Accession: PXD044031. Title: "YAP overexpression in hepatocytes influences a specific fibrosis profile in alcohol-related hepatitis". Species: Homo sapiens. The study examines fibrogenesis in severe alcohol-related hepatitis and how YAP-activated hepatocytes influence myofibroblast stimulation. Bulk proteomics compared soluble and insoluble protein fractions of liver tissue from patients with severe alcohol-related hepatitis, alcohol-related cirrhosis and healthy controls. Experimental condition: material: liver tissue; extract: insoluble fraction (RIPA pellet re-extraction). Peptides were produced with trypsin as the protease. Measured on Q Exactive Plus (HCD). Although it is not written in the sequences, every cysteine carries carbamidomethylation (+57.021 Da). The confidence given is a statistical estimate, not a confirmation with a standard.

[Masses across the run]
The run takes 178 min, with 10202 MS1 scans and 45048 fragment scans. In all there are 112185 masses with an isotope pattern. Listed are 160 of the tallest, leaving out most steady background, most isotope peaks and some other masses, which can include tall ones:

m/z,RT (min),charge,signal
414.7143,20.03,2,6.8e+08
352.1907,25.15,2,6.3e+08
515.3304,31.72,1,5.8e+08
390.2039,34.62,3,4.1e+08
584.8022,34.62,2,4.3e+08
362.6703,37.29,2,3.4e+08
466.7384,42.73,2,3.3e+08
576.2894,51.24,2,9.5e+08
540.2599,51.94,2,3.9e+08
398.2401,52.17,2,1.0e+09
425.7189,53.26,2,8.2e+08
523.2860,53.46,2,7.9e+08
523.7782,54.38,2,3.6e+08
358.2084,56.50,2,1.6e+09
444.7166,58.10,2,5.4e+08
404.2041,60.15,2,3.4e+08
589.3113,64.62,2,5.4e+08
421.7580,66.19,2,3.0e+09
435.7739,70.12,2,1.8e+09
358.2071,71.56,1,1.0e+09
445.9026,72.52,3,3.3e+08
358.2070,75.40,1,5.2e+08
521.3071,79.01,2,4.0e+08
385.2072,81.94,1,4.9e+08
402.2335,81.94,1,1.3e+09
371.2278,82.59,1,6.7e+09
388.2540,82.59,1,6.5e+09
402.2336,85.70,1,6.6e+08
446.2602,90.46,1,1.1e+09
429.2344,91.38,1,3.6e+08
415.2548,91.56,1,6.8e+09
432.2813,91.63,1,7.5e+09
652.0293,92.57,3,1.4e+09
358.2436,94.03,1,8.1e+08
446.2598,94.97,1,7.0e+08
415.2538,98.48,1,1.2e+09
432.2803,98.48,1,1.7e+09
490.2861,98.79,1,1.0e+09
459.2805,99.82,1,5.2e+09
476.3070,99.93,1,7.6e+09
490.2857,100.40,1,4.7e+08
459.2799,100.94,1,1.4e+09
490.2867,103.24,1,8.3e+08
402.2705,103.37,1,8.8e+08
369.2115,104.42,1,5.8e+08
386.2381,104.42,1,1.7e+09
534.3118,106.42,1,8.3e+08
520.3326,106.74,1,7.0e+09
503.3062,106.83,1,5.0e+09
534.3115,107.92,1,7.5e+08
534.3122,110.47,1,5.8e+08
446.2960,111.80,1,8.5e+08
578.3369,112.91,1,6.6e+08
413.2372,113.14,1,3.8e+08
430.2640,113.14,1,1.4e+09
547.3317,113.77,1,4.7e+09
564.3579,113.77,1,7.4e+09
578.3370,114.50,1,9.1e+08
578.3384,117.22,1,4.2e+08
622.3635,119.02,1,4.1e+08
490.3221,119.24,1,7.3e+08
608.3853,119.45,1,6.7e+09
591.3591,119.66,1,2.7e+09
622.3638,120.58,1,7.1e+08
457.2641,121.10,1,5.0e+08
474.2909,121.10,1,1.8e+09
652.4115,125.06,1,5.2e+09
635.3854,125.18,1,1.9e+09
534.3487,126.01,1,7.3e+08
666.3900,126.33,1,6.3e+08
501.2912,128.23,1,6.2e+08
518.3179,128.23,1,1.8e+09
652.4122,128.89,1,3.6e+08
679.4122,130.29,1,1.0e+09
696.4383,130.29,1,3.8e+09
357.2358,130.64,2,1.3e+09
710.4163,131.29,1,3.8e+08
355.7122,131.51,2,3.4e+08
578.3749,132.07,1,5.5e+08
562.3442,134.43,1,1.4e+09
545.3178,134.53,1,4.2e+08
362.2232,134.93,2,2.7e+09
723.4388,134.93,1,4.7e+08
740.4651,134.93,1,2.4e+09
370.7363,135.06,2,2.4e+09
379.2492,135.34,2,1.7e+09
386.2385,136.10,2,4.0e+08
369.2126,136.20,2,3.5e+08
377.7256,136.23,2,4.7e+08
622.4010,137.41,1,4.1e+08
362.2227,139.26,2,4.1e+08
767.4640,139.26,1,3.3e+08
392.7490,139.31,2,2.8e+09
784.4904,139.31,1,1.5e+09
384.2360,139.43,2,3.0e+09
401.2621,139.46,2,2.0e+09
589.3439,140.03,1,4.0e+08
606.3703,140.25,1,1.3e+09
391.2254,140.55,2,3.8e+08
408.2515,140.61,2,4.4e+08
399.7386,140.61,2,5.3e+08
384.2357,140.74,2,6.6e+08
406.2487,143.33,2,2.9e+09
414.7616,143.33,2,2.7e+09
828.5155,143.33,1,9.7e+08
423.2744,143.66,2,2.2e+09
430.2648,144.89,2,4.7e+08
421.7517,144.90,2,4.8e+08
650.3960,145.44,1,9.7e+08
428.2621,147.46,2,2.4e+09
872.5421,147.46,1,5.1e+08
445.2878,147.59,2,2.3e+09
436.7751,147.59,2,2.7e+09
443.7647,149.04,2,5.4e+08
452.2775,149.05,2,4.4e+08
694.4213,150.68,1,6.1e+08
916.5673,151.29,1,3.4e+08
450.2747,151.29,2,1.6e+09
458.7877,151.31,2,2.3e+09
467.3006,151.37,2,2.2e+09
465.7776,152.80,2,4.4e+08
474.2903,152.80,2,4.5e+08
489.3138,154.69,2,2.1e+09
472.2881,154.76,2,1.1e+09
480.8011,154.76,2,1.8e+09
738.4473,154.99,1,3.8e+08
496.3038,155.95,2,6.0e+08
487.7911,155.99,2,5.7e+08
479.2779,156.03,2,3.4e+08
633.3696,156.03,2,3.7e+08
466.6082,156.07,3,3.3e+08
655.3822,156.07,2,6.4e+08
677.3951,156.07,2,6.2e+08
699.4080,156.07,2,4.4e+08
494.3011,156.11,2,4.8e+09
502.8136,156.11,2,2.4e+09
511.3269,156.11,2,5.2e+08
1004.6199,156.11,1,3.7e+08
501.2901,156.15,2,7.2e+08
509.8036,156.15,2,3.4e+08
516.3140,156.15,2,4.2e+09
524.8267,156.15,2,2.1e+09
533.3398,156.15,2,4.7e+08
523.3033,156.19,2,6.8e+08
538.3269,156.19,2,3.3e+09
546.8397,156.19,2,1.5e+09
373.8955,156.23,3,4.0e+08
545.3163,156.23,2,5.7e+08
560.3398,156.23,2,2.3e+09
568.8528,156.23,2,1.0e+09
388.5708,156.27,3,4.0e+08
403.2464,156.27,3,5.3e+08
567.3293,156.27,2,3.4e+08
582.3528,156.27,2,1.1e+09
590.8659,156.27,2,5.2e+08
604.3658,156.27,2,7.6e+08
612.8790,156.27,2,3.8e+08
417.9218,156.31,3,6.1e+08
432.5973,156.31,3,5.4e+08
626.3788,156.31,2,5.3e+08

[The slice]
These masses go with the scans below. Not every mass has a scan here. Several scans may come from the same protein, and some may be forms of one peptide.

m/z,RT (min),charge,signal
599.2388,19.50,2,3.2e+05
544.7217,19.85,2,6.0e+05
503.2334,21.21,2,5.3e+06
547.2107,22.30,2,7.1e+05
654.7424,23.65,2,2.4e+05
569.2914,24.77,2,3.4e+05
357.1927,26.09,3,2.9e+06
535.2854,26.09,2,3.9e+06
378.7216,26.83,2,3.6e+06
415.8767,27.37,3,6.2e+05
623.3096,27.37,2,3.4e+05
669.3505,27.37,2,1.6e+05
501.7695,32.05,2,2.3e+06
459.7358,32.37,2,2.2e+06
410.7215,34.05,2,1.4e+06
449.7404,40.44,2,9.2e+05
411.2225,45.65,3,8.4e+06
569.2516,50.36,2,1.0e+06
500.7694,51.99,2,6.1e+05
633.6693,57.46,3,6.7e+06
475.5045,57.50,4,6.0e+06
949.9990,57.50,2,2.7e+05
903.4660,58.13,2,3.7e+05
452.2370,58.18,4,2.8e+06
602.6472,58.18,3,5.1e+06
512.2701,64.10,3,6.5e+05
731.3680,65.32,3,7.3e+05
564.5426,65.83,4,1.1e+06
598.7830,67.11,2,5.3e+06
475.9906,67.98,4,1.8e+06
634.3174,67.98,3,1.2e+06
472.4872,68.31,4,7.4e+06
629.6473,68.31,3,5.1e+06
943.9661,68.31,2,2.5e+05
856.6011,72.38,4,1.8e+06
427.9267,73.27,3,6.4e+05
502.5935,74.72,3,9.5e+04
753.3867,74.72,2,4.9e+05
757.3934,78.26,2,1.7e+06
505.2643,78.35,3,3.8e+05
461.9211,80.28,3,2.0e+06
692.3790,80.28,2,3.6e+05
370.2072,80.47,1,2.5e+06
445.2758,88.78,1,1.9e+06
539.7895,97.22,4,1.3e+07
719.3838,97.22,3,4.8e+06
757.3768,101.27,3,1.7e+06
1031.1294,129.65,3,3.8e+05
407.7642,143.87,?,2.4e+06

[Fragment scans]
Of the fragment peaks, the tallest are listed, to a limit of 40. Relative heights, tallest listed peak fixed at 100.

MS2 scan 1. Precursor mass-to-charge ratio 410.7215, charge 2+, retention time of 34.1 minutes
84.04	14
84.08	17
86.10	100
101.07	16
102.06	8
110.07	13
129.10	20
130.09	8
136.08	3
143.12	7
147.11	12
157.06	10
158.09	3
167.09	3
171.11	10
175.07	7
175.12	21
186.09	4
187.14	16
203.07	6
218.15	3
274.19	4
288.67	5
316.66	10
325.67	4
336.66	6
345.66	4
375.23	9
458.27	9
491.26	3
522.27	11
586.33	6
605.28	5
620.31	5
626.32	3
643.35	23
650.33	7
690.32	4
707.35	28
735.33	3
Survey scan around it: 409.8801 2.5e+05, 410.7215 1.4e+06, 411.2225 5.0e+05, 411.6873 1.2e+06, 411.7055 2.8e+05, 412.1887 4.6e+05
Peak labels:
Imm-L/I: 86.10
y6: 707.35
y6-CH4SO: 643.35
y1: 175.12
Imm-Q: 101.07
Imm-Q-NH3: 84.04
y4: 522.27
b2: 171.11
y5-H2O^2: 316.66
y4-CH4SO: 458.27
y3: 375.23
a2: 143.12
y5: 650.33
y5-CH4SO: 586.33
internal GQ: 186.09
y6-NH3: 690.32
y2: 274.19
y5^2: 325.67
y6-NH3^2: 345.66
y1-NH3: 158.09
Ranked matches:
- LGQM(ox)TVR [0.99]
Source protein: Tenascin-X (TNXB, P22105)

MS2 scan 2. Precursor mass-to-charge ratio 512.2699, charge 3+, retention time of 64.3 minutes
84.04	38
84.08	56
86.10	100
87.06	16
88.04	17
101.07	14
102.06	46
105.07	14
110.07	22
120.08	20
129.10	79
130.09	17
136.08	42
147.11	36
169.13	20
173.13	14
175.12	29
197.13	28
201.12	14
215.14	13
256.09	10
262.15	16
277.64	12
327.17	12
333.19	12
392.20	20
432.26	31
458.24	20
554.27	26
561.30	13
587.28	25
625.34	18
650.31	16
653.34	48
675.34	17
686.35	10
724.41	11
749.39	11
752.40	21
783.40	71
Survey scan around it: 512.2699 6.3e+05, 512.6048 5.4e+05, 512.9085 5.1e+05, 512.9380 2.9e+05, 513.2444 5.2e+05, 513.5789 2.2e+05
Peak labels:
y7: 783.40
b6: 653.34
Imm-E: 102.06
Imm-E-H2O: 84.04
y1: 175.12
b5: 554.27
y5: 587.28
b7: 752.40
y4: 458.24
y7^2: 392.20
a6: 625.34
a1: 88.04
Imm-Q: 101.07
b5^2: 277.64
b6^2: 327.17
a7: 724.41
y6: 686.35
Ranked matches:
- DGRPQVVPVEGPER [0.99]
Source protein: Tenascin-X (TNXB, P22105)

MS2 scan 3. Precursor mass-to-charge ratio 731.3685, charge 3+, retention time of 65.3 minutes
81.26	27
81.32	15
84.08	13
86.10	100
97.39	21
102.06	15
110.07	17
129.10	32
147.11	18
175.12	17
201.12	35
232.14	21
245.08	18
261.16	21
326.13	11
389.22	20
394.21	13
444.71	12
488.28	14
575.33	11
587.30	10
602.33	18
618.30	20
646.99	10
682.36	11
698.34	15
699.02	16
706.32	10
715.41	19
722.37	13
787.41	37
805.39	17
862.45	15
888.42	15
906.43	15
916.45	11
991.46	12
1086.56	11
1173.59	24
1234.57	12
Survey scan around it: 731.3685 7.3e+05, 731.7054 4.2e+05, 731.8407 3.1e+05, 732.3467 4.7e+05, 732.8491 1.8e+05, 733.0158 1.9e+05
Peak labels:
Imm-L/I: 86.10
y6: 787.41
internal VT: 201.12
y1-H2O: 129.10
y10: 1173.59
y1: 147.11
b8: 805.39
Imm-H: 110.07
Imm-E: 102.06
b9: 906.43
y19^3: 698.34
b9-H2O: 888.42
y6^2: 394.21
Imm-K-NH3: 84.08
b9-H2O^2: 444.71
y7: 916.45
y4: 575.33
y9: 1086.56
y10^2: 587.30
b7: 706.32
y17^3: 646.99
Ranked matches:
- VPGHEEGVTISGLEPDHKYK [0.90]
Source protein: Tenascin-X (TNXB, P22105)
Another precursor seems to contribute: EVDEQM(ox)LNVQNK, 2+, precursor 731.85. Ions: y2 261.16, y3 389.22, y4 488.28, y5 602.33, y6 715.41, y7 862.45, y10 1234.57

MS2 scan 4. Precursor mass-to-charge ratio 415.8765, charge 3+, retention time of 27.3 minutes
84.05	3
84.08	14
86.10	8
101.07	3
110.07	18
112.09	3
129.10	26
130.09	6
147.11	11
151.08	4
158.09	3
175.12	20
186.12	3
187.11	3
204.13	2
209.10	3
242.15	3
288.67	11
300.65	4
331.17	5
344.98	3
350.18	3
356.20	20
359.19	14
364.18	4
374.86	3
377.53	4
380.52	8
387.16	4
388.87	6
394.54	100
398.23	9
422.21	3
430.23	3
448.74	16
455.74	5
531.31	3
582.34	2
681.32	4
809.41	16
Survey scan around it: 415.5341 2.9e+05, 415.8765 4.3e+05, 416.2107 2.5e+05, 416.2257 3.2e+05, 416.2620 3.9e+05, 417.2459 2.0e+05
Peak labels:
p-CH4SO^3: 394.54
y1: 175.12
y7-CH4SO^2: 398.23
y9^3: 377.53
b3: 387.16
b5^2: 300.65
y1-NH3: 158.09
Imm-R-NH3: 112.09
y7^2: 430.23
Imm-Q-NH3: 84.05
Imm-Q: 101.07
y5-CH4SO: 582.34
Ranked matches:
- DRDGRPQVM(ox)R [0.90]
Source protein: Tenascin-X (TNXB, P22105)

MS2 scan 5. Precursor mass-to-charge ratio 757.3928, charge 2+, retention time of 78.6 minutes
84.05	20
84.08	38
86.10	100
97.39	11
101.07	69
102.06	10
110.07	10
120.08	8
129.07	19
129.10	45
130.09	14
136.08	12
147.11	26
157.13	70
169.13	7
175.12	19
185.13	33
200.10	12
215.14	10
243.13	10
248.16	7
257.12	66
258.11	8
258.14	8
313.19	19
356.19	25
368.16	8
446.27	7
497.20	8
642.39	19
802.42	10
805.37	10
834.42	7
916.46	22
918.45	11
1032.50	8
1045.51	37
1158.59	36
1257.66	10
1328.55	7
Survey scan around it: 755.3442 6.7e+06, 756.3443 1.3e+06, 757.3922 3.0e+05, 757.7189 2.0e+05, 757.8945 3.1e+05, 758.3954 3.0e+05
Peak labels:
Imm-L/I: 86.10
a2: 101.07
b3: 257.12
y9: 1045.51
y10: 1158.59
b4: 356.19
y8: 916.46
Imm-E-H2O: 84.05
b2: 129.07
y6: 642.39
y1: 175.12
internal AQ: 200.10
y7: 802.42
y11: 1257.66
Imm-E: 102.06
internal IE: 243.13
internal IE-CO: 215.14
internal VTG: 258.14
y4: 446.27
Ranked matches:
- GAQVIENCPVTGIR [0.99]
Source protein: Sarcosine dehydrogenase, mitochondrial (SARDH, Q9UL12)

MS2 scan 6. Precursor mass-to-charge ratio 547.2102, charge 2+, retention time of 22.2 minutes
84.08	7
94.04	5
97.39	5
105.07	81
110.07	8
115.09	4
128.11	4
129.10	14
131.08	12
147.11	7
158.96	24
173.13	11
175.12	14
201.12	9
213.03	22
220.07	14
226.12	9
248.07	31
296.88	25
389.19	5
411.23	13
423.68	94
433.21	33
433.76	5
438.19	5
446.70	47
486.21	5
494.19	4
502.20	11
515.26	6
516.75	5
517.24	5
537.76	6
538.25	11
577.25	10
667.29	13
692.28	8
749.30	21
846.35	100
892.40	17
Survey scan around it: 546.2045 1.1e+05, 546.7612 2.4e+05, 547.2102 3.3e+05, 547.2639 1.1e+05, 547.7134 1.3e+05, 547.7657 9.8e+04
Peak labels:
y7: 846.35
y7^2: 423.68
b2: 248.07
y6: 749.30
a2: 220.07
y1: 175.12
y4: 577.25
y5: 692.28
Ranked matches:
- SCPGDCNQR [0.99]
Source protein: Tenascin-X (TNXB, P22105)

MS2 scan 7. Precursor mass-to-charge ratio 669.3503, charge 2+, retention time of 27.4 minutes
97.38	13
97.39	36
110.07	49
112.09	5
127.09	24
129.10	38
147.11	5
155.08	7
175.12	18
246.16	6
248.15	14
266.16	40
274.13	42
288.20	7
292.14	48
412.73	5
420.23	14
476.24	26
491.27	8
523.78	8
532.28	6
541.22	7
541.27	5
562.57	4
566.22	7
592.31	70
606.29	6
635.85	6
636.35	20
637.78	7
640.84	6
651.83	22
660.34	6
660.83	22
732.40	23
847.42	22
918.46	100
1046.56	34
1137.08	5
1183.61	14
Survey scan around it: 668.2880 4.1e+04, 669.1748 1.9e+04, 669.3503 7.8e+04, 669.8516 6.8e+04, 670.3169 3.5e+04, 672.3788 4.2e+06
Peak labels:
y9: 918.46
y11^2: 592.31
Imm-H: 110.07
b3: 292.14
b3-H2O: 274.13
internal HK: 266.16
y10: 1046.56
a2: 127.09
y7: 732.40
p-NH3^2: 660.83
y8: 847.42
y1: 175.12
y11: 1183.61
b4: 420.23
y10^2: 523.78
b5: 491.27
b2: 155.08
y12^2: 640.84
b6: 606.29
p-H2O^2: 660.34
y2: 246.16
y5: 532.28
Imm-R-NH3: 112.09
Ranked matches:
- GPHKADSIQGTAR [0.99]
Source protein: Tenascin-X (TNXB, P22105) (or a close relative)

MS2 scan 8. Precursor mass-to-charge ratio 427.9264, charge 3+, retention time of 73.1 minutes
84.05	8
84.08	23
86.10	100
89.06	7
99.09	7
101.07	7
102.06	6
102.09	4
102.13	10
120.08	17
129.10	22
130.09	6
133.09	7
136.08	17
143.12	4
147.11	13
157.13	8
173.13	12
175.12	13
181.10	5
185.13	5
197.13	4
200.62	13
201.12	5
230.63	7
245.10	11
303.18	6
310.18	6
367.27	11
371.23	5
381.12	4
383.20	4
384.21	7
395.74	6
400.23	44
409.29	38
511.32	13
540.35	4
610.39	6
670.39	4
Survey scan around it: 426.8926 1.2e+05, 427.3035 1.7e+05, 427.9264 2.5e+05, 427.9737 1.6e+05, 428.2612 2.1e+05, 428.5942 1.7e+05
Peak labels:
Imm-L/I: 86.10
y4: 400.23
Imm-K-NH3: 84.08
y4^2: 200.62
y1: 175.12
Imm-Q-NH3: 84.05
Imm-Q: 101.07
y3: 303.18
y4-NH3: 383.20
Ranked matches:
- TQKLQGLIPGAR [0.90]
Source protein: Tenascin-X (TNXB, P22105)

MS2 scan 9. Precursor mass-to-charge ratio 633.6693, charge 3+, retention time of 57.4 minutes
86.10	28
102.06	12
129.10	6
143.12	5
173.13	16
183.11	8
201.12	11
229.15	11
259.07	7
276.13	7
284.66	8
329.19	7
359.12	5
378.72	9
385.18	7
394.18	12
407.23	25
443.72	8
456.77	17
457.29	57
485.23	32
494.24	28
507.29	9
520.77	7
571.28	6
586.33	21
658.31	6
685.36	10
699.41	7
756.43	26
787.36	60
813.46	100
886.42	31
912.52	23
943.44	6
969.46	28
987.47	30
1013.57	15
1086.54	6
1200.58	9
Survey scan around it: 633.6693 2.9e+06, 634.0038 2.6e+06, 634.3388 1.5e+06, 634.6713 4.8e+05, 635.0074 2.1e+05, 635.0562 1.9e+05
Peak labels:
y8: 813.46
b7: 787.36
y4: 457.29
b9-H2O^2: 485.23
b8: 886.42
b9: 987.47
b9-H2O: 969.46
b9^2: 494.24
Imm-L/I: 86.10
y7: 756.43
y8^2: 407.23
y9: 912.52
y5: 586.33
y9^2: 456.77
internal VT-CO: 173.13
y10: 1013.57
Imm-E: 102.06
b7^2: 394.18
y4^2: 229.15
internal VT: 201.12
y7^2: 378.72
b12: 1200.58
y10^2: 507.29
y5-H2O^2: 284.66
internal VT-H2O: 183.11
b8^2: 443.72
y6: 699.41
b7-H2O^2: 385.18
y1-H2O: 129.10
b10: 1086.54
b6: 658.31
b5: 571.28
Ranked matches:
- VRGEESEVTVGGLEPGRK [0.99]
Source protein: Tenascin-X (TNXB, P22105)

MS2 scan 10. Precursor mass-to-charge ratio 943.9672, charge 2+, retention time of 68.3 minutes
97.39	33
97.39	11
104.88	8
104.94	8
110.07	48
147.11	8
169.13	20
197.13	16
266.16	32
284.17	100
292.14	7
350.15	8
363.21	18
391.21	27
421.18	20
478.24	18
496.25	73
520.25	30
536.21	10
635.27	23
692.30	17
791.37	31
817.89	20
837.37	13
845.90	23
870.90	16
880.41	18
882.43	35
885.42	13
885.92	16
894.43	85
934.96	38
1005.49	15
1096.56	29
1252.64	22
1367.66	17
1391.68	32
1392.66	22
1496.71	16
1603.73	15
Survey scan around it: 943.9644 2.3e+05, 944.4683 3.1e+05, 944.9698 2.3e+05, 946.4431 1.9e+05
Peak labels:
y2: 284.17
y17^2: 894.43
y4: 496.25
Imm-H: 110.07
p-H2O^2: 934.96
y8: 882.43
y2-H2O: 266.16
b14: 1391.68
b8: 791.37
b5: 520.25
y10: 1096.56
b4: 391.21
y16^2: 845.90
b6: 635.27
y12: 1252.64
a2: 169.13
internal PGHE: 421.18
a4: 363.21
y4-H2O: 478.24
b7: 692.30
y13: 1367.66
b2: 197.13
b17^2: 870.90
y17-NH3^2: 885.92
y14: 1496.71
b10: 1005.49
b16: 1603.73
y17-H2O^2: 885.42
internal PGHED: 536.21
internal PDH: 350.15
y1: 147.11
internal PGH: 292.14
Ranked matches:
- VPGHEDGVTISGLEPDHK [0.99]
Source protein: Tenascin-X (TNXB, P22105)

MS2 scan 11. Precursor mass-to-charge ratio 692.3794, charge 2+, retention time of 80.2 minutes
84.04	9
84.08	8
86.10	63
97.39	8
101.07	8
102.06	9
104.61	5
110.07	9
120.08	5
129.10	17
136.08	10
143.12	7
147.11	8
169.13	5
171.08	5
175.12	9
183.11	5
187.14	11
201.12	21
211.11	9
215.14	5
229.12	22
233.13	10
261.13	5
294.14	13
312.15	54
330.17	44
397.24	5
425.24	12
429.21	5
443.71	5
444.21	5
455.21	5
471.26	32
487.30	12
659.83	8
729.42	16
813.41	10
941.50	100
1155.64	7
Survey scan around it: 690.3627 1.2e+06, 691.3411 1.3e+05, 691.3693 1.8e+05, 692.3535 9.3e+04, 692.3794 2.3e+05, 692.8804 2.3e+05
Peak labels:
y8: 941.50
Imm-L/I: 86.10
b3-H2O: 312.15
b3: 330.17
y8^2: 471.26
b2: 229.12
a2: 201.12
y1-H2O: 129.10
y6: 729.42
b4-H2O: 425.24
y4: 487.30
internal TI-CO: 187.14
a1: 102.06
Imm-E-H2O: 84.04
b2-H2O: 211.11
Imm-K-NH3: 84.08
y1: 147.11
y10: 1155.64
internal TI: 215.14
internal PDLE: 455.21
Ranked matches:
- EVTIPDLEPSRK [0.99]
Source protein: Tenascin-X (TNXB, P22105)

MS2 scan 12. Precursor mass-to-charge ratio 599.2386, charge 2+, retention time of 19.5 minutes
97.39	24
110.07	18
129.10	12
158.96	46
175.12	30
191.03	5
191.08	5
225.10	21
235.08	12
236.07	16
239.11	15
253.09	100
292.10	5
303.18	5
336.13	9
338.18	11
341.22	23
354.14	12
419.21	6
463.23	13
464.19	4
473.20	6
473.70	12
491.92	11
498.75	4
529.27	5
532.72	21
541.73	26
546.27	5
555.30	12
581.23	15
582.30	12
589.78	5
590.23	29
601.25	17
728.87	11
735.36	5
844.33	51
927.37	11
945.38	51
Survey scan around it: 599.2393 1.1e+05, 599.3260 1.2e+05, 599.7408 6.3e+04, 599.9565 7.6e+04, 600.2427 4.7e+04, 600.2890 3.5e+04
Peak labels:
b2: 253.09
y8: 945.38
y7: 844.33
y1: 175.12
p-H2O^2: 590.23
y9^2: 541.73
a2: 225.10
y9-H2O^2: 532.72
Imm-H: 110.07
y4: 601.25
internal HT: 239.11
b3: 354.14
b2-H2O: 235.08
y8-H2O: 927.37
b3-H2O: 336.13
y8^2: 473.20
y3: 464.19
Ranked matches:
- DHTGGEHCER [0.99]
Source protein: Laminin subunit beta-2 (LAMB2, P55268)

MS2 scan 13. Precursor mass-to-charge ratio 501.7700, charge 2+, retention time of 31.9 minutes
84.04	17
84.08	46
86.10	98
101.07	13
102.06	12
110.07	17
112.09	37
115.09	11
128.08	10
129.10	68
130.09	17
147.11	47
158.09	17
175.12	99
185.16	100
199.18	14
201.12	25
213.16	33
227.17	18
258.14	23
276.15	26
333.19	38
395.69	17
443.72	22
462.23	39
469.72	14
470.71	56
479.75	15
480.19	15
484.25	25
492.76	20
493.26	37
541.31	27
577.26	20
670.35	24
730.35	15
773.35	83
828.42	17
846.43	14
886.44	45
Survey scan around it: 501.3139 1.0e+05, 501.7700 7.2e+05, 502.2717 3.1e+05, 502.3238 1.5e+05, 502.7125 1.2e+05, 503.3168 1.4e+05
Peak labels:
a2: 185.16
y1: 175.12
Imm-L/I: 86.10
y7-NH3: 773.35
y8-NH3: 886.44
y4: 462.23
y3: 333.19
Imm-R-NH3: 112.09
p-NH3^2: 493.26
b2: 213.16
b5: 541.31
b6: 670.35
y8-NH3^2: 443.72
p-H2O^2: 492.76
y5: 577.26
Imm-E-H2O: 84.04
b8: 828.42
y7^2: 395.69
y1-NH3: 158.09
Imm-E: 102.06
Ranked matches:
- VLGRDETGR [0.99]
Source protein: Tenascin-X (TNXB, P22105)

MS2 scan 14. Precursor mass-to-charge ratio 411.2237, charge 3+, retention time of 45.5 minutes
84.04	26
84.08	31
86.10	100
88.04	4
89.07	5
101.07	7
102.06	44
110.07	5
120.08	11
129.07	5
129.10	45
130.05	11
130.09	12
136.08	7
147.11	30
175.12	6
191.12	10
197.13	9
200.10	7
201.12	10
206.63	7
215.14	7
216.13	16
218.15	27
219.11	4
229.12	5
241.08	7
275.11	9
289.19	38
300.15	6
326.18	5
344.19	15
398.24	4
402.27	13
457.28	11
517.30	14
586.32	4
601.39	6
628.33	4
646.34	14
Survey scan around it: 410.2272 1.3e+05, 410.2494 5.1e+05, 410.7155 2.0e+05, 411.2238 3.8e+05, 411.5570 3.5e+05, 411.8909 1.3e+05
Peak labels:
Imm-L/I: 86.10
y1-H2O: 129.10
Imm-E: 102.06
y3: 289.19
Imm-K-NH3: 84.08
y1: 147.11
y2: 218.15
Imm-E-H2O: 84.04
b2: 216.13
b3: 344.19
y6: 646.34
y5: 517.30
y4: 402.27
y1-NH3: 130.09
b4: 457.28
y2-NH3: 201.12
Imm-Q: 101.07
internal DIA: 300.15
b3-H2O: 326.18
internal DI: 229.12
y6-H2O: 628.33
Imm-D: 88.04
b5: 586.32
Ranked matches:
- SKQLEEDIAAK [0.99]
Source protein: Isoform 6 of Tropomyosin alpha-1 chain (TPM1, P09493-6)

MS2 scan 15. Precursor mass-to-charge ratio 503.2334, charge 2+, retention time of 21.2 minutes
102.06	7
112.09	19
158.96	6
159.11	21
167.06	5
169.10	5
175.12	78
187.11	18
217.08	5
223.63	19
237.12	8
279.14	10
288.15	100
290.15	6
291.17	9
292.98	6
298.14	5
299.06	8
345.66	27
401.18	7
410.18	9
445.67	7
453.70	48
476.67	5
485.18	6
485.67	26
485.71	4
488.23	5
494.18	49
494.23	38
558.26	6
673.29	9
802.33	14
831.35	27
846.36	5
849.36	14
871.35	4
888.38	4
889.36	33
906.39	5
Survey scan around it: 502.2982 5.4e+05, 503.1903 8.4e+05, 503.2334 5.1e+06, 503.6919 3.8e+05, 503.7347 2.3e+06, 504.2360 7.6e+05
Peak labels:
y4^2: 288.15
y1: 175.12
y7^2: 453.70
p-H2O^2: 494.23
y7-NH3: 889.36
b7: 831.35
y5^2: 345.66
a2: 159.11
Imm-R-NH3: 112.09
b2: 187.11
y6-NH3: 802.33
y4-H2O^2: 279.14
y6^2: 410.18
y5-NH3: 673.29
y6-H2O^2: 401.18
Imm-E: 102.06
y2: 290.15
y4-NH3: 558.26
b2-H2O: 169.10
b3-H2O: 298.14
y7: 906.39
internal SE: 217.08
y7-H2O: 888.38
Ranked matches:
- VSEDERDR [0.99]
Source protein: Isoform 6 of Tropomyosin alpha-1 chain (TPM1, P09493-6)

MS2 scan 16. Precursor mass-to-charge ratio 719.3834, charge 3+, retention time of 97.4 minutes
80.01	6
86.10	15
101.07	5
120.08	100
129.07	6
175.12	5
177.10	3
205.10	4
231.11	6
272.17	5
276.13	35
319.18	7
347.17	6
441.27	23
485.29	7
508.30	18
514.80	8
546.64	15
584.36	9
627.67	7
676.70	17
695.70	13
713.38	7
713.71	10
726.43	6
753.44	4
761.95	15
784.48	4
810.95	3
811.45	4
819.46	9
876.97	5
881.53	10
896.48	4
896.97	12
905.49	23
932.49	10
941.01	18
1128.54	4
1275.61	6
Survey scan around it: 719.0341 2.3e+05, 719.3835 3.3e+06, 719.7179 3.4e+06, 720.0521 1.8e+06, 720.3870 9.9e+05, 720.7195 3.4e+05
Peak labels:
Imm-F: 120.08
b3: 276.13
y17^2: 905.49
y8^2: 441.27
y18^2: 941.01
y19^3: 676.70
Imm-L/I: 86.10
y14^2: 761.95
y20^3: 695.70
y17-NH3^2: 896.97
p-NH3^3: 713.71
y8: 881.53
y18-NH3^2: 932.49
y5: 584.36
y15^2: 819.46
y9^2: 514.80
p-H2O^3: 713.38
y4: 485.29
y18^3: 627.67
a4: 319.18
b4: 347.17
b13: 1275.61
b2: 129.07
y13^2: 726.43
a2: 101.07
y2: 272.17
y16^2: 876.97
y1: 175.12
y14-NH3^2: 753.44
b12: 1128.54
y7: 784.48
y15-NH3^2 iso1: 811.45
internal GF: 205.10
y17-H2O^2: 896.48
y15-NH3^2: 810.95
internal GF-CO: 177.10
Ranked matches:
- AGFAGDDAPRAVFPSIVGRPR [0.99]
Source protein: Actin, cytoplasmic 1 (ACTB, P60709) (or a close relative)

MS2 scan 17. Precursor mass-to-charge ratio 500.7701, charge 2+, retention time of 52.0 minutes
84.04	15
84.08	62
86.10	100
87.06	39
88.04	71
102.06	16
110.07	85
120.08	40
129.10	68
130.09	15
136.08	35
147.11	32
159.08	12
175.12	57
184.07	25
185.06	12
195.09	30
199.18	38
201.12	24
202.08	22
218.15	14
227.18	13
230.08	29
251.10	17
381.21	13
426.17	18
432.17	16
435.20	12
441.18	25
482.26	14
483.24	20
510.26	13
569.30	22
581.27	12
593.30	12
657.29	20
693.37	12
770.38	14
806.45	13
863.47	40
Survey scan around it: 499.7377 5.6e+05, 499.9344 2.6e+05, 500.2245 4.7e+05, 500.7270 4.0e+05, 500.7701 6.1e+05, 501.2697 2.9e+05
Peak labels:
Imm-L/I: 86.10
Imm-H: 110.07
y1: 175.12
y8: 863.47
Imm-N: 87.06
Imm-Y: 136.08
b2: 195.09
y7: 806.45
y6: 693.37
Ranked matches:
- HGLINAGYR [0.99]
Source protein: Sarcosine dehydrogenase, mitochondrial (SARDH, Q9UL12)

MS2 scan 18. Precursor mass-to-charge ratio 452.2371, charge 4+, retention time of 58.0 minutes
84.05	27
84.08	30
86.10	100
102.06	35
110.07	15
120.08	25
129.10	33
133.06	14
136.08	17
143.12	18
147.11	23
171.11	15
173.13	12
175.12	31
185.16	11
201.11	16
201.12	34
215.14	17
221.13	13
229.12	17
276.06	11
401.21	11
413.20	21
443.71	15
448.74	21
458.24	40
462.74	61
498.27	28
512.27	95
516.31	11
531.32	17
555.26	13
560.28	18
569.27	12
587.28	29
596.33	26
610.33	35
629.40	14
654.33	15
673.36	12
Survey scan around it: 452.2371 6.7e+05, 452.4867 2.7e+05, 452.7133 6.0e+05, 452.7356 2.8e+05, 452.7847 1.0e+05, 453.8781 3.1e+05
Against scan 2, this peptide measures about 271.13 Da heavier. Shared peaks include that scan's y1, y4 and y5. Moved by the same mass, divided by the ion's charge: scan 2's b5^2 to 413.20 (b7^2 here), b6^2 to 462.74 (b8^2 here).
Peak labels:
b9^2: 512.27
b8^2: 462.74
y4: 458.24
b11^2: 610.33
Imm-E: 102.06
y1: 175.12
y5: 587.28
Imm-E-H2O: 84.05
b7^2: 413.20
y3^2: 201.11
y12-NH3^2: 673.36
y5-H2O: 569.27
y3: 401.21
Ranked matches:
- DRDGRPQVVPVEGPER [0.90]
Source protein: Tenascin-X (TNXB, P22105)

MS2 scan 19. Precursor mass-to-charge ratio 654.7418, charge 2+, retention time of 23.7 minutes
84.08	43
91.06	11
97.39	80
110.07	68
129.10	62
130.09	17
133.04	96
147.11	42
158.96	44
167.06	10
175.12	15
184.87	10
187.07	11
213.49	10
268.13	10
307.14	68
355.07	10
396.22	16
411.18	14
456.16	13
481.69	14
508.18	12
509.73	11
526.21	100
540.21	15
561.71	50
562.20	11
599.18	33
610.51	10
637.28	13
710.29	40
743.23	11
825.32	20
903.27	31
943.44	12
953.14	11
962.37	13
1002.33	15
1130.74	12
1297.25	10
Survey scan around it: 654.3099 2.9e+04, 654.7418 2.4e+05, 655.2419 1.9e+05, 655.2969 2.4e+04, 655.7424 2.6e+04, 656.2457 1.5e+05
Peak labels:
Imm-C(cam): 133.04
Imm-H: 110.07
y2: 307.14
y1-H2O: 129.10
y9^2: 561.71
Imm-K-NH3: 84.08
y1: 147.11
y6: 710.29
b5: 599.18
b8: 903.27
y7: 825.32
y1-NH3: 130.09
b9: 1002.33
y8^2: 481.69
y8: 962.37
b7: 743.23
b2: 187.07
Ranked matches:
- GECHDGSCVCK [0.99]
Source protein: Tenascin-X (TNXB, P22105)

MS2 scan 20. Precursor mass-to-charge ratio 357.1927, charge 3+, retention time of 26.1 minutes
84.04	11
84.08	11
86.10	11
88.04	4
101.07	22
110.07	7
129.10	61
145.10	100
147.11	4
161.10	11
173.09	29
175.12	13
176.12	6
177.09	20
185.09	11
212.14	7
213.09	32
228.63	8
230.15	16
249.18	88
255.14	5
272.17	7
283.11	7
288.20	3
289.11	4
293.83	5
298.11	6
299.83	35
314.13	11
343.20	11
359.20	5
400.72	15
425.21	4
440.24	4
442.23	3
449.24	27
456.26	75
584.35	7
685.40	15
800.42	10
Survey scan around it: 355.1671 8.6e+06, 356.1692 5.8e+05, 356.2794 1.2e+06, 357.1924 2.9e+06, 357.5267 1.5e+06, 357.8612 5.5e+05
Peak labels:
a2: 145.10
y4: 456.26
y8^3: 299.83
internal PD: 213.09
b2: 173.09
y8^2: 449.24
internal TK: 230.15
y6: 685.40
y7^2: 400.72
y1: 175.12
internal PDT: 314.13
Imm-K-NH3: 84.08
y6^2: 343.20
internal PS: 185.09
y7: 800.42
y4^2: 228.63
internal TK-H2O: 212.14
y2: 272.17
y5: 584.35
y3: 359.20
y2-NH3: 255.14
y8-H2O^2: 440.24
Imm-D: 88.04
internal PDTK: 442.23
Ranked matches:
- TAPDTKPSPR [0.99]
Source protein: Tenascin-X (TNXB, P22105)

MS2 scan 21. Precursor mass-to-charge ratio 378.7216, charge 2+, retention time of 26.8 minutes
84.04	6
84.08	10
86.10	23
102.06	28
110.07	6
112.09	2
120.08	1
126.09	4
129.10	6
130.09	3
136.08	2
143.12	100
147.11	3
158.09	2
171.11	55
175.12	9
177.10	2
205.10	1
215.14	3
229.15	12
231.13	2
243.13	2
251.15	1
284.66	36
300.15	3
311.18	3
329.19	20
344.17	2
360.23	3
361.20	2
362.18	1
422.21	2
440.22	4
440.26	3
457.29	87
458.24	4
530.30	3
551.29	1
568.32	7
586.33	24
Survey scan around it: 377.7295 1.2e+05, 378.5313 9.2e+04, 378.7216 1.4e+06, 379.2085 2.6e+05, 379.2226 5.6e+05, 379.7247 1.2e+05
Compared with scan 9, this peptide measures about 1142.56 Da lighter. The peaks in common include scan 9's y4, y4^2 and y5.
Peak labels:
a2: 143.12
y4: 457.29
b2: 171.11
y5-H2O^2: 284.66
Imm-E: 102.06
y5: 586.33
Imm-L/I: 86.10
y4^2: 229.15
Imm-K-NH3: 84.08
y5-H2O: 568.32
Imm-E-H2O: 84.04
y1-H2O: 129.10
internal EPGR: 440.22
internal PGR: 311.18
y1: 147.11
y3: 360.23
internal LE-CO: 215.14
b3: 300.15
y4-NH3: 440.26
y1-NH3: 130.09
Imm-R-NH3: 112.09
internal LE: 243.13
Ranked matches:
- GLEPGRK [0.98]
Source protein: Tenascin-X (TNXB, P22105)

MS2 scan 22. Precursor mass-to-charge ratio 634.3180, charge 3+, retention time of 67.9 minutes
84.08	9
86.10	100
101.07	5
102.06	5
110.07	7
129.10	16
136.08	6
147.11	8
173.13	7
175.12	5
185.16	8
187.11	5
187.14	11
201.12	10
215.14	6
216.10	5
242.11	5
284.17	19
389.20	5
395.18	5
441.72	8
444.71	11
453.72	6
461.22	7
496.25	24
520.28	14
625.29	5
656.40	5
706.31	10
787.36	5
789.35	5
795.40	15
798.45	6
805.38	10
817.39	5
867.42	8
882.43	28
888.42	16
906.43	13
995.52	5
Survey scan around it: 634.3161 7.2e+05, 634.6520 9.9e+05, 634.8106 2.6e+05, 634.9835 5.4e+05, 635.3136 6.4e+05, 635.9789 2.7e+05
Relative to scan 3, the neutral mass is about 291.15 Da lighter. The peaks in common include scan 3's b7, b8, b9 and y1. Moved by the same mass: scan 3's y4 to 284.17 (y2 here), y6 to 496.25 (y4 here), y7 to 625.29 (y5 here), y9 to 795.40 (y7 here), y10 to 882.43 (y8 here).
Peak labels:
Imm-L/I: 86.10
y8: 882.43
y4: 496.25
y2: 284.17
b9-H2O: 888.42
y1-H2O: 129.10
y7: 795.40
b9: 906.43
b9-H2O^2: 444.71
internal TI-CO: 187.14
internal VT: 201.12
b8: 805.38
b7: 706.31
Imm-K-NH3: 84.08
y8^2: 441.72
y1: 147.11
Imm-H: 110.07
internal VT-CO: 173.13
internal TI: 215.14
b9^2: 453.72
Imm-E: 102.06
y7-H2O^2: 389.20
y5: 625.29
y9: 995.52
Ranked matches:
- VPGHEEGVTISGLEPDHK [0.99]
Source protein: Tenascin-X (TNXB, P22105)

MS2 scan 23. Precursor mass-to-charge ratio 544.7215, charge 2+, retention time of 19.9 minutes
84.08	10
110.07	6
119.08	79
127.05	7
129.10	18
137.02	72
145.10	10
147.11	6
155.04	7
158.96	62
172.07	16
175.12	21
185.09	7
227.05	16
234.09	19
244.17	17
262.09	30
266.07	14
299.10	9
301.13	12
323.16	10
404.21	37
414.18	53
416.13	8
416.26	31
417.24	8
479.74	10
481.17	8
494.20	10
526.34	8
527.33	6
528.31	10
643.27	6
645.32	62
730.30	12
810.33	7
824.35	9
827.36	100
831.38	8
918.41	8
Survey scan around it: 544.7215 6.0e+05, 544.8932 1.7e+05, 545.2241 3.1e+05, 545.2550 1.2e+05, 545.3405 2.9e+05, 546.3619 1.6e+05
Peak labels:
y7: 827.36
y7^2: 414.18
b2: 262.09
y1: 175.12
a2: 234.09
y6: 730.30
y8^2: 494.20
y7-NH3: 810.33
y5: 643.27
Imm-H: 110.07
Ranked matches:
- TCPSNCHGR [0.99]
Source protein: Tenascin-X (TNXB, P22105)

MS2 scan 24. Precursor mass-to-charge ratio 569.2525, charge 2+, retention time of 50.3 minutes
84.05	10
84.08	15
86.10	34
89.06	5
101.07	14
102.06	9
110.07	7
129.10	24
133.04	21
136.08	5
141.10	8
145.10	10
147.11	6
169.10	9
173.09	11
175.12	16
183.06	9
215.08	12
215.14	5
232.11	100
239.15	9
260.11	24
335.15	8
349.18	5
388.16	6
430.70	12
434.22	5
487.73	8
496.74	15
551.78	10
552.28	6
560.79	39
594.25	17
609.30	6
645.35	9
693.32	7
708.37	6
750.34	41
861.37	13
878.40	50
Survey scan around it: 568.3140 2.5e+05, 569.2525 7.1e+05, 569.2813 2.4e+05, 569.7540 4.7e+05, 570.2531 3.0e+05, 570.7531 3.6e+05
Peak labels:
a2: 232.11
y7: 878.40
y6: 750.34
b2: 260.11
a1: 133.04
y4: 594.25
y1: 175.12
Imm-Q: 101.07
y7-NH3: 861.37
Imm-Q-NH3: 84.05
y2: 335.15
y5: 693.32
b3: 388.16
y3: 434.22
Ranked matches:
- CVQGVCVCR [0.99]
Source protein: Tenascin-X (TNXB, P22105)

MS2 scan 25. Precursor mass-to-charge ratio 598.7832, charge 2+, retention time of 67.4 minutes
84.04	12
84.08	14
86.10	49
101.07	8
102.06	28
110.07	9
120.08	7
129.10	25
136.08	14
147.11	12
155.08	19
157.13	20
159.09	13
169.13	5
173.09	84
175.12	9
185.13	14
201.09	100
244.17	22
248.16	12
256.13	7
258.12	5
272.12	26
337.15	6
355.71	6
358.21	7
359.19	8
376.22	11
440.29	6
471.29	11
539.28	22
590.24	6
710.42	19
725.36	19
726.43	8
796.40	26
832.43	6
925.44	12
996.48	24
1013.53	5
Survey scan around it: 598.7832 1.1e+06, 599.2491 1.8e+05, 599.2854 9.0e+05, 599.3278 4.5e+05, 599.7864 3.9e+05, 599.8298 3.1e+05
Peak labels:
b2: 201.09
a2: 173.09
Imm-E: 102.06
y6: 796.40
b3: 272.12
y1-H2O: 129.10
y8: 996.48
y4: 539.28
y5: 725.36
Imm-K-NH3: 84.08
Imm-Y: 136.08
Imm-W: 159.09
y7: 925.44
y1: 147.11
y2: 248.16
Imm-E-H2O: 84.04
y3: 376.22
Imm-Q: 101.07
y3-NH3: 359.19
y3-H2O: 358.21
internal AW: 258.12
Ranked matches:
- AEAEAWYQTK [0.99]
Source protein: Keratin, type II cytoskeletal 7 (KRT7, P08729) (or a close relative)

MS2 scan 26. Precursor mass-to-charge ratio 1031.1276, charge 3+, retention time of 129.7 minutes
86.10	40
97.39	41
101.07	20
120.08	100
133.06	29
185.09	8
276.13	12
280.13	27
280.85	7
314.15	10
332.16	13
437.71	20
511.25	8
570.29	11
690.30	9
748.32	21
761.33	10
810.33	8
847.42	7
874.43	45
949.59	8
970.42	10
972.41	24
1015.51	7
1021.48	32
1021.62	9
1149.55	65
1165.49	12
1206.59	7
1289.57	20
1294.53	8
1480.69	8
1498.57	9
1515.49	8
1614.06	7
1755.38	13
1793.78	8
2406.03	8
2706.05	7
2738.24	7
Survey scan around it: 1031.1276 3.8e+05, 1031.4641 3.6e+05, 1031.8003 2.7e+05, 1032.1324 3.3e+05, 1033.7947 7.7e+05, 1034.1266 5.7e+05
Peak labels:
Imm-F: 120.08
b9: 1149.55
b7: 874.43
Imm-L/I: 86.10
b8: 1021.48
y1: 133.06
y2: 280.13
y6: 748.32
b7^2: 437.71
Imm-Q: 101.07
internal PSF: 332.16
internal FQ: 276.13
y10: 1165.49
internal PSF-H2O: 314.15
b6: 761.33
y13: 1498.57
b5: 690.30
b8^2: 511.25
internal PS: 185.09
b12: 1480.69
y11: 1294.53
Ranked matches:
- FRCPEALFQPSFLGM(ox)ESCGIHETTFN [0.90]
Source protein: Actin, cytoplasmic 1 (ACTB, P60709) (or a close relative)

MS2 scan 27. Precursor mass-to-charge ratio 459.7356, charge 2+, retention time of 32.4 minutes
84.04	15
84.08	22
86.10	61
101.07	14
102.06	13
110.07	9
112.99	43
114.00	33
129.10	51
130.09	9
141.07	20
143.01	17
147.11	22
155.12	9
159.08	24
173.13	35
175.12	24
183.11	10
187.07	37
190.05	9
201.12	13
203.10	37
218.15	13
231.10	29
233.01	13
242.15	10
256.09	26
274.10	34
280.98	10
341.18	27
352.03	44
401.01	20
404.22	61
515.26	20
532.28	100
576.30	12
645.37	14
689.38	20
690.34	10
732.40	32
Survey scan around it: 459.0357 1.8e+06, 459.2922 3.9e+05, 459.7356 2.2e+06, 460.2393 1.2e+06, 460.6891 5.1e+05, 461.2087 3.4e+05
Relative to scan 7, the neutral mass is about 419.23 Da lighter. Recurring here: scan 7's y1, y5 and y7. Moved by the same mass: scan 7's b6 to 187.07 (b2 here).
Peak labels:
y5: 532.28
Imm-L/I: 86.10
y4: 404.22
b2: 187.07
internal SI-CO: 173.13
b3: 274.10
y7: 732.40
b3-H2O: 256.09
y1: 175.12
a2: 159.08
Imm-Q-NH3: 84.04
y6: 645.37
Imm-Q: 101.07
internal SI: 201.12
internal SI-H2O: 183.11
internal IQ: 242.15
Ranked matches:
- ADSIQGTAR [0.99]
Source protein: Tenascin-X (TNXB, P22105) (or a close relative)

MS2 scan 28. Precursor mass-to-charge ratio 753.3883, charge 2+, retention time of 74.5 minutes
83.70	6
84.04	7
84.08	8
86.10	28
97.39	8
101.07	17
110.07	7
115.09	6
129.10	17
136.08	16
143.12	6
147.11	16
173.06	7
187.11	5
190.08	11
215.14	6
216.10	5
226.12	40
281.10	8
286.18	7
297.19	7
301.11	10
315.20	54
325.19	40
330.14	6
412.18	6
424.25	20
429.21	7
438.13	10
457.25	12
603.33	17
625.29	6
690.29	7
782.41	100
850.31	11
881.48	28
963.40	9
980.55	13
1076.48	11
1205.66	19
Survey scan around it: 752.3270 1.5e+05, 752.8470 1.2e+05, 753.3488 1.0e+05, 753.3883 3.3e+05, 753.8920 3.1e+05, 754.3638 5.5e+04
Peak labels:
y7: 782.41
internal PQV: 325.19
y8: 881.48
internal PQVV: 424.25
y11: 1205.66
y11^2: 603.33
Imm-Q: 101.07
y9: 980.55
y4: 457.25
b3: 301.11
Imm-E-H2O: 84.04
b2: 173.06
internal EGPQ: 412.18
b6: 625.29
Ranked matches:
- DGQPQVVPVEGPQR [0.90]
Source protein: Tenascin-X (TNXB, P22105)

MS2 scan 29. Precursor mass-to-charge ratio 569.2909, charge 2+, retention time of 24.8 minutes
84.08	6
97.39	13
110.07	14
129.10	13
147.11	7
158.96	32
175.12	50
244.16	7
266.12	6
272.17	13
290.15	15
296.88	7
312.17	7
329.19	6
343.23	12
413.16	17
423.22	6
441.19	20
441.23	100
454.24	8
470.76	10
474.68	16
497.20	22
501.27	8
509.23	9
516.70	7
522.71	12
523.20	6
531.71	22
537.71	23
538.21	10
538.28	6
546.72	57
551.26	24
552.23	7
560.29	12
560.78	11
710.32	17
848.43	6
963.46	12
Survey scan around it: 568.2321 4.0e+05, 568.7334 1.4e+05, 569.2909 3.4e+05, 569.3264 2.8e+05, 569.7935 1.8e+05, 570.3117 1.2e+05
Peak labels:
y1: 175.12
y6: 710.32
y2: 290.15
Imm-H: 110.07
b9: 963.46
p-H2O^2: 560.29
p-NH3^2: 560.78
b3-NH3: 312.17
b8: 848.43
b3: 329.19
Ranked matches:
- ATRVPGHEDR [0.90]
Source protein: Tenascin-X (TNXB, P22105)

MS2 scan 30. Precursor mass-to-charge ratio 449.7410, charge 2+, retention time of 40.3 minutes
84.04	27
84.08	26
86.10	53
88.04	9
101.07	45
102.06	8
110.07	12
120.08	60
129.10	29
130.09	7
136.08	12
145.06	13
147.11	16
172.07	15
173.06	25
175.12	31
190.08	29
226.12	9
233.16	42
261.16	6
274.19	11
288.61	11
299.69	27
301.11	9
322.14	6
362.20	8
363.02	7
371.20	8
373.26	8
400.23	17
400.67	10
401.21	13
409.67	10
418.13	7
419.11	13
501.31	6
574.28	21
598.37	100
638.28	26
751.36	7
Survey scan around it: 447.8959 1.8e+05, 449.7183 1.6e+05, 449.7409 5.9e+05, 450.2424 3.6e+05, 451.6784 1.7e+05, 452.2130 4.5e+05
Peak labels:
y5: 598.37
Imm-Q: 101.07
y1: 175.12
y5^2: 299.69
Imm-Q-NH3: 84.04
b2: 173.06
a2: 145.06
y2: 274.19
a1: 88.04
b3: 301.11
y3: 373.26
y4: 501.31
Ranked matches:
- DGQPQVVR [0.99]
Source protein: Tenascin-X (TNXB, P22105)

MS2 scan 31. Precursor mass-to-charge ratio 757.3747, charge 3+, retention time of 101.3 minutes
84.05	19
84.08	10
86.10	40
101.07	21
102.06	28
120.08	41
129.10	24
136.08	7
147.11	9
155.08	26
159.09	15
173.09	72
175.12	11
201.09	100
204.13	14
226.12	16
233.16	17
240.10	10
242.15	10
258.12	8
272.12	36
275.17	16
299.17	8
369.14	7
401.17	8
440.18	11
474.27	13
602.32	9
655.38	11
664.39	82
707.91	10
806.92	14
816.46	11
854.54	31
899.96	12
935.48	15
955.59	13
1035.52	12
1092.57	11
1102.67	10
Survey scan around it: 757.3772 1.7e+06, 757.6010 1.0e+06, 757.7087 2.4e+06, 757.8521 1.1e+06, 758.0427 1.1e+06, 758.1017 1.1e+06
Compared with scan 25, the neutral mass is about 1073.55 Da heavier. The peaks in common include that scan's b2, b3 and y1.
Peak labels:
b2: 201.09
a2: 173.09
Imm-F: 120.08
Imm-L/I: 86.10
b3: 272.12
Imm-E: 102.06
y1-H2O: 129.10
Imm-Q: 101.07
Imm-E-H2O: 84.05
y3: 275.17
Imm-W: 159.09
y16^2: 935.48
y2: 204.13
y14^2: 806.92
y5: 474.27
y15^2: 899.96
y18^2: 1035.52
y10: 1092.57
y8: 816.46
Imm-K-NH3: 84.08
internal LQ: 242.15
y1: 147.11
y6: 602.32
internal AW: 258.12
b4: 401.17
Imm-Y: 136.08
Ranked matches:
- AEAEAWYQTKFETLQAQAGK [0.99]
Source protein: Keratin, type II cytoskeletal 7 (KRT7, P08729) (or a close relative)

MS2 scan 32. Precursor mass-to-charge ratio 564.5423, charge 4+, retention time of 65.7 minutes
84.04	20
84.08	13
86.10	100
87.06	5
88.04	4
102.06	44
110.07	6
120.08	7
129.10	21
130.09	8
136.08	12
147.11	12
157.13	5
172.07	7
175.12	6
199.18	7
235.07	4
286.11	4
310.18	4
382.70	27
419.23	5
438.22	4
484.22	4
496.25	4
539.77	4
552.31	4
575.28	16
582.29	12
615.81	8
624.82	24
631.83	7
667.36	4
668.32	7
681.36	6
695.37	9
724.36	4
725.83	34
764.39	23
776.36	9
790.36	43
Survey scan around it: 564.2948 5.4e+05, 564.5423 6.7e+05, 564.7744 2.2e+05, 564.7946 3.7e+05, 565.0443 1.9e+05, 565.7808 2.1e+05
Peak labels:
Imm-L/I: 86.10
Imm-E: 102.06
y6^2: 382.70
b12^2: 624.82
y6: 764.39
y1-H2O: 129.10
Imm-E-H2O: 84.04
Imm-K-NH3: 84.08
y1: 147.11
Imm-Y: 136.08
b12-H2O^2: 615.81
y1-NH3: 130.09
b13^2: 681.36
Imm-H: 110.07
Imm-N: 87.06
y2: 310.18
b9^2: 496.25
y4: 552.31
Imm-D: 88.04
y7-H2O^2: 438.22
Ranked matches:
- VPGHEDRVTISGLEPDNKYK at M+1 [0.90]
Source protein: Tenascin-X (TNXB, P22105)

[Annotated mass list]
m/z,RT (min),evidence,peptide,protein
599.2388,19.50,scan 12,DHTGGEHCER,LAMB2
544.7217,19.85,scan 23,TCPSNCHGR,TNXB
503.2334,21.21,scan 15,VSEDERDR,TPM1
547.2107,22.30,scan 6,SCPGDCNQR,TNXB
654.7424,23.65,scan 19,GECHDGSCVCK,TNXB
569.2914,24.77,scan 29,ATRVPGHEDR,TNXB
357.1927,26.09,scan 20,TAPDTKPSPR,TNXB
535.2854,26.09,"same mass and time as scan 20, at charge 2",TAPDTKPSPR,TNXB
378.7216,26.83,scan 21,GLEPGRK,TNXB
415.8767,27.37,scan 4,DRDGRPQVM(ox)R,TNXB
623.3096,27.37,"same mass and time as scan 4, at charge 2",DRDGRPQVM(ox)R,TNXB
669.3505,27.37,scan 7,GPHKADSIQGTAR,TNXB (or a close relative)
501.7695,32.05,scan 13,VLGRDETGR,TNXB
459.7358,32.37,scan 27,ADSIQGTAR,TNXB (or a close relative)
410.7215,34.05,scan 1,LGQM(ox)TVR,TNXB
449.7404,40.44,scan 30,DGQPQVVR,TNXB
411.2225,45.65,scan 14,SKQLEEDIAAK,TPM1
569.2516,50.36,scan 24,CVQGVCVCR,TNXB
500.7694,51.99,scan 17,HGLINAGYR,SARDH
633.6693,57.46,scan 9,VRGEESEVTVGGLEPGRK,TNXB
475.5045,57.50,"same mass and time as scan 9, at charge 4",VRGEESEVTVGGLEPGRK,TNXB
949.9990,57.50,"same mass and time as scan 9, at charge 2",VRGEESEVTVGGLEPGRK,TNXB
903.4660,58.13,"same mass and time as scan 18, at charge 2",DRDGRPQVVPVEGPER,TNXB
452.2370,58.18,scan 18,DRDGRPQVVPVEGPER,TNXB
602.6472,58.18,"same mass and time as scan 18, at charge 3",DRDGRPQVVPVEGPER,TNXB
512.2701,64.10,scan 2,DGRPQVVPVEGPER,TNXB
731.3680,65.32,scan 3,VPGHEEGVTISGLEPDHKYK,TNXB
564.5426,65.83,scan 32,VPGHEDRVTISGLEPDNKYK at M+1,TNXB
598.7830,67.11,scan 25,AEAEAWYQTK,KRT7 (or a close relative)
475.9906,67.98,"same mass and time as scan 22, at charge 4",VPGHEEGVTISGLEPDHK,TNXB
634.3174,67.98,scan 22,VPGHEEGVTISGLEPDHK,TNXB
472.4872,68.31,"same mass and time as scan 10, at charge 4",VPGHEDGVTISGLEPDHK,TNXB
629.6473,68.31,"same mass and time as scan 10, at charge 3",VPGHEDGVTISGLEPDHK,TNXB
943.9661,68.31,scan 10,VPGHEDGVTISGLEPDHK,TNXB
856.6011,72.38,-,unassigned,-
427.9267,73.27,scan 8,TQKLQGLIPGAR,TNXB
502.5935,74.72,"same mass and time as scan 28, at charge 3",DGQPQVVPVEGPQR,TNXB
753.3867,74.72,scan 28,DGQPQVVPVEGPQR,TNXB
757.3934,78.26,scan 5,GAQVIENCPVTGIR,SARDH
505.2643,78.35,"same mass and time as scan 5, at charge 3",GAQVIENCPVTGIR,SARDH
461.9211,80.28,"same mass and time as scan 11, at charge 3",EVTIPDLEPSRK,TNXB
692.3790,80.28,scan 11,EVTIPDLEPSRK,TNXB
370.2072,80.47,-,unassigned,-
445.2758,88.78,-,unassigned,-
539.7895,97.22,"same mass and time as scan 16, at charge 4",AGFAGDDAPRAVFPSIVGRPR,ACTB (or a close relative)
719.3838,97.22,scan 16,AGFAGDDAPRAVFPSIVGRPR,ACTB (or a close relative)
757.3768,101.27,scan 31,AEAEAWYQTKFETLQAQAGK,KRT7 (or a close relative)
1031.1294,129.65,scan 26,FRCPEALFQPSFLGM(ox)ESCGIHETTFN,ACTB (or a close relative)
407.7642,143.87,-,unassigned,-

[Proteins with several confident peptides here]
- Scans 1, 2, 3, 4, 6, 7, 8, 9, 10, 11, 13, 18, 19, 20, 21, 22, 23, 24, 27, 28, 29, 30 and 32: 23 peptides of Tenascin-X (TNXB, P22105). These scans cover residues 228-236, 403-411, 620-628, 727-737, 968-976, 1100-1113, 1195-1210, 1629-1640, 2033-2052, 2152-2158, 2197-2203, 2240-2257, 2346-2368, 2772-2799, 3204-3211, 3348-3357, 3738-3750 and 3809-3820 of its 4244 residues. 2 of the peptides could also come from a close relative.
- Scans 5 and 17: 2 peptides of Sarcosine dehydrogenase, mitochondrial (SARDH, Q9UL12). These scans cover residues 228-241 and 758-766 of its 918 residues.
- Scans 14 and 15: 2 peptides of Isoform 6 of Tropomyosin alpha-1 chain (TPM1, P09493-6). These scans cover residues 36-46 and 52-59 of its 284 residues.
- Scans 16 and 26: 2 peptides of Actin, cytoplasmic 1 (ACTB, P60709). These scans cover residues 19-39 and 255-280 of its 375 residues. Each could also come from a close relative.
- Scans 25 and 31: 2 peptides of Keratin, type II cytoskeletal 7 (KRT7, P08729). These scans cover residues 277-296 of its 469 residues. 1 of the peptides could also come from a close relative.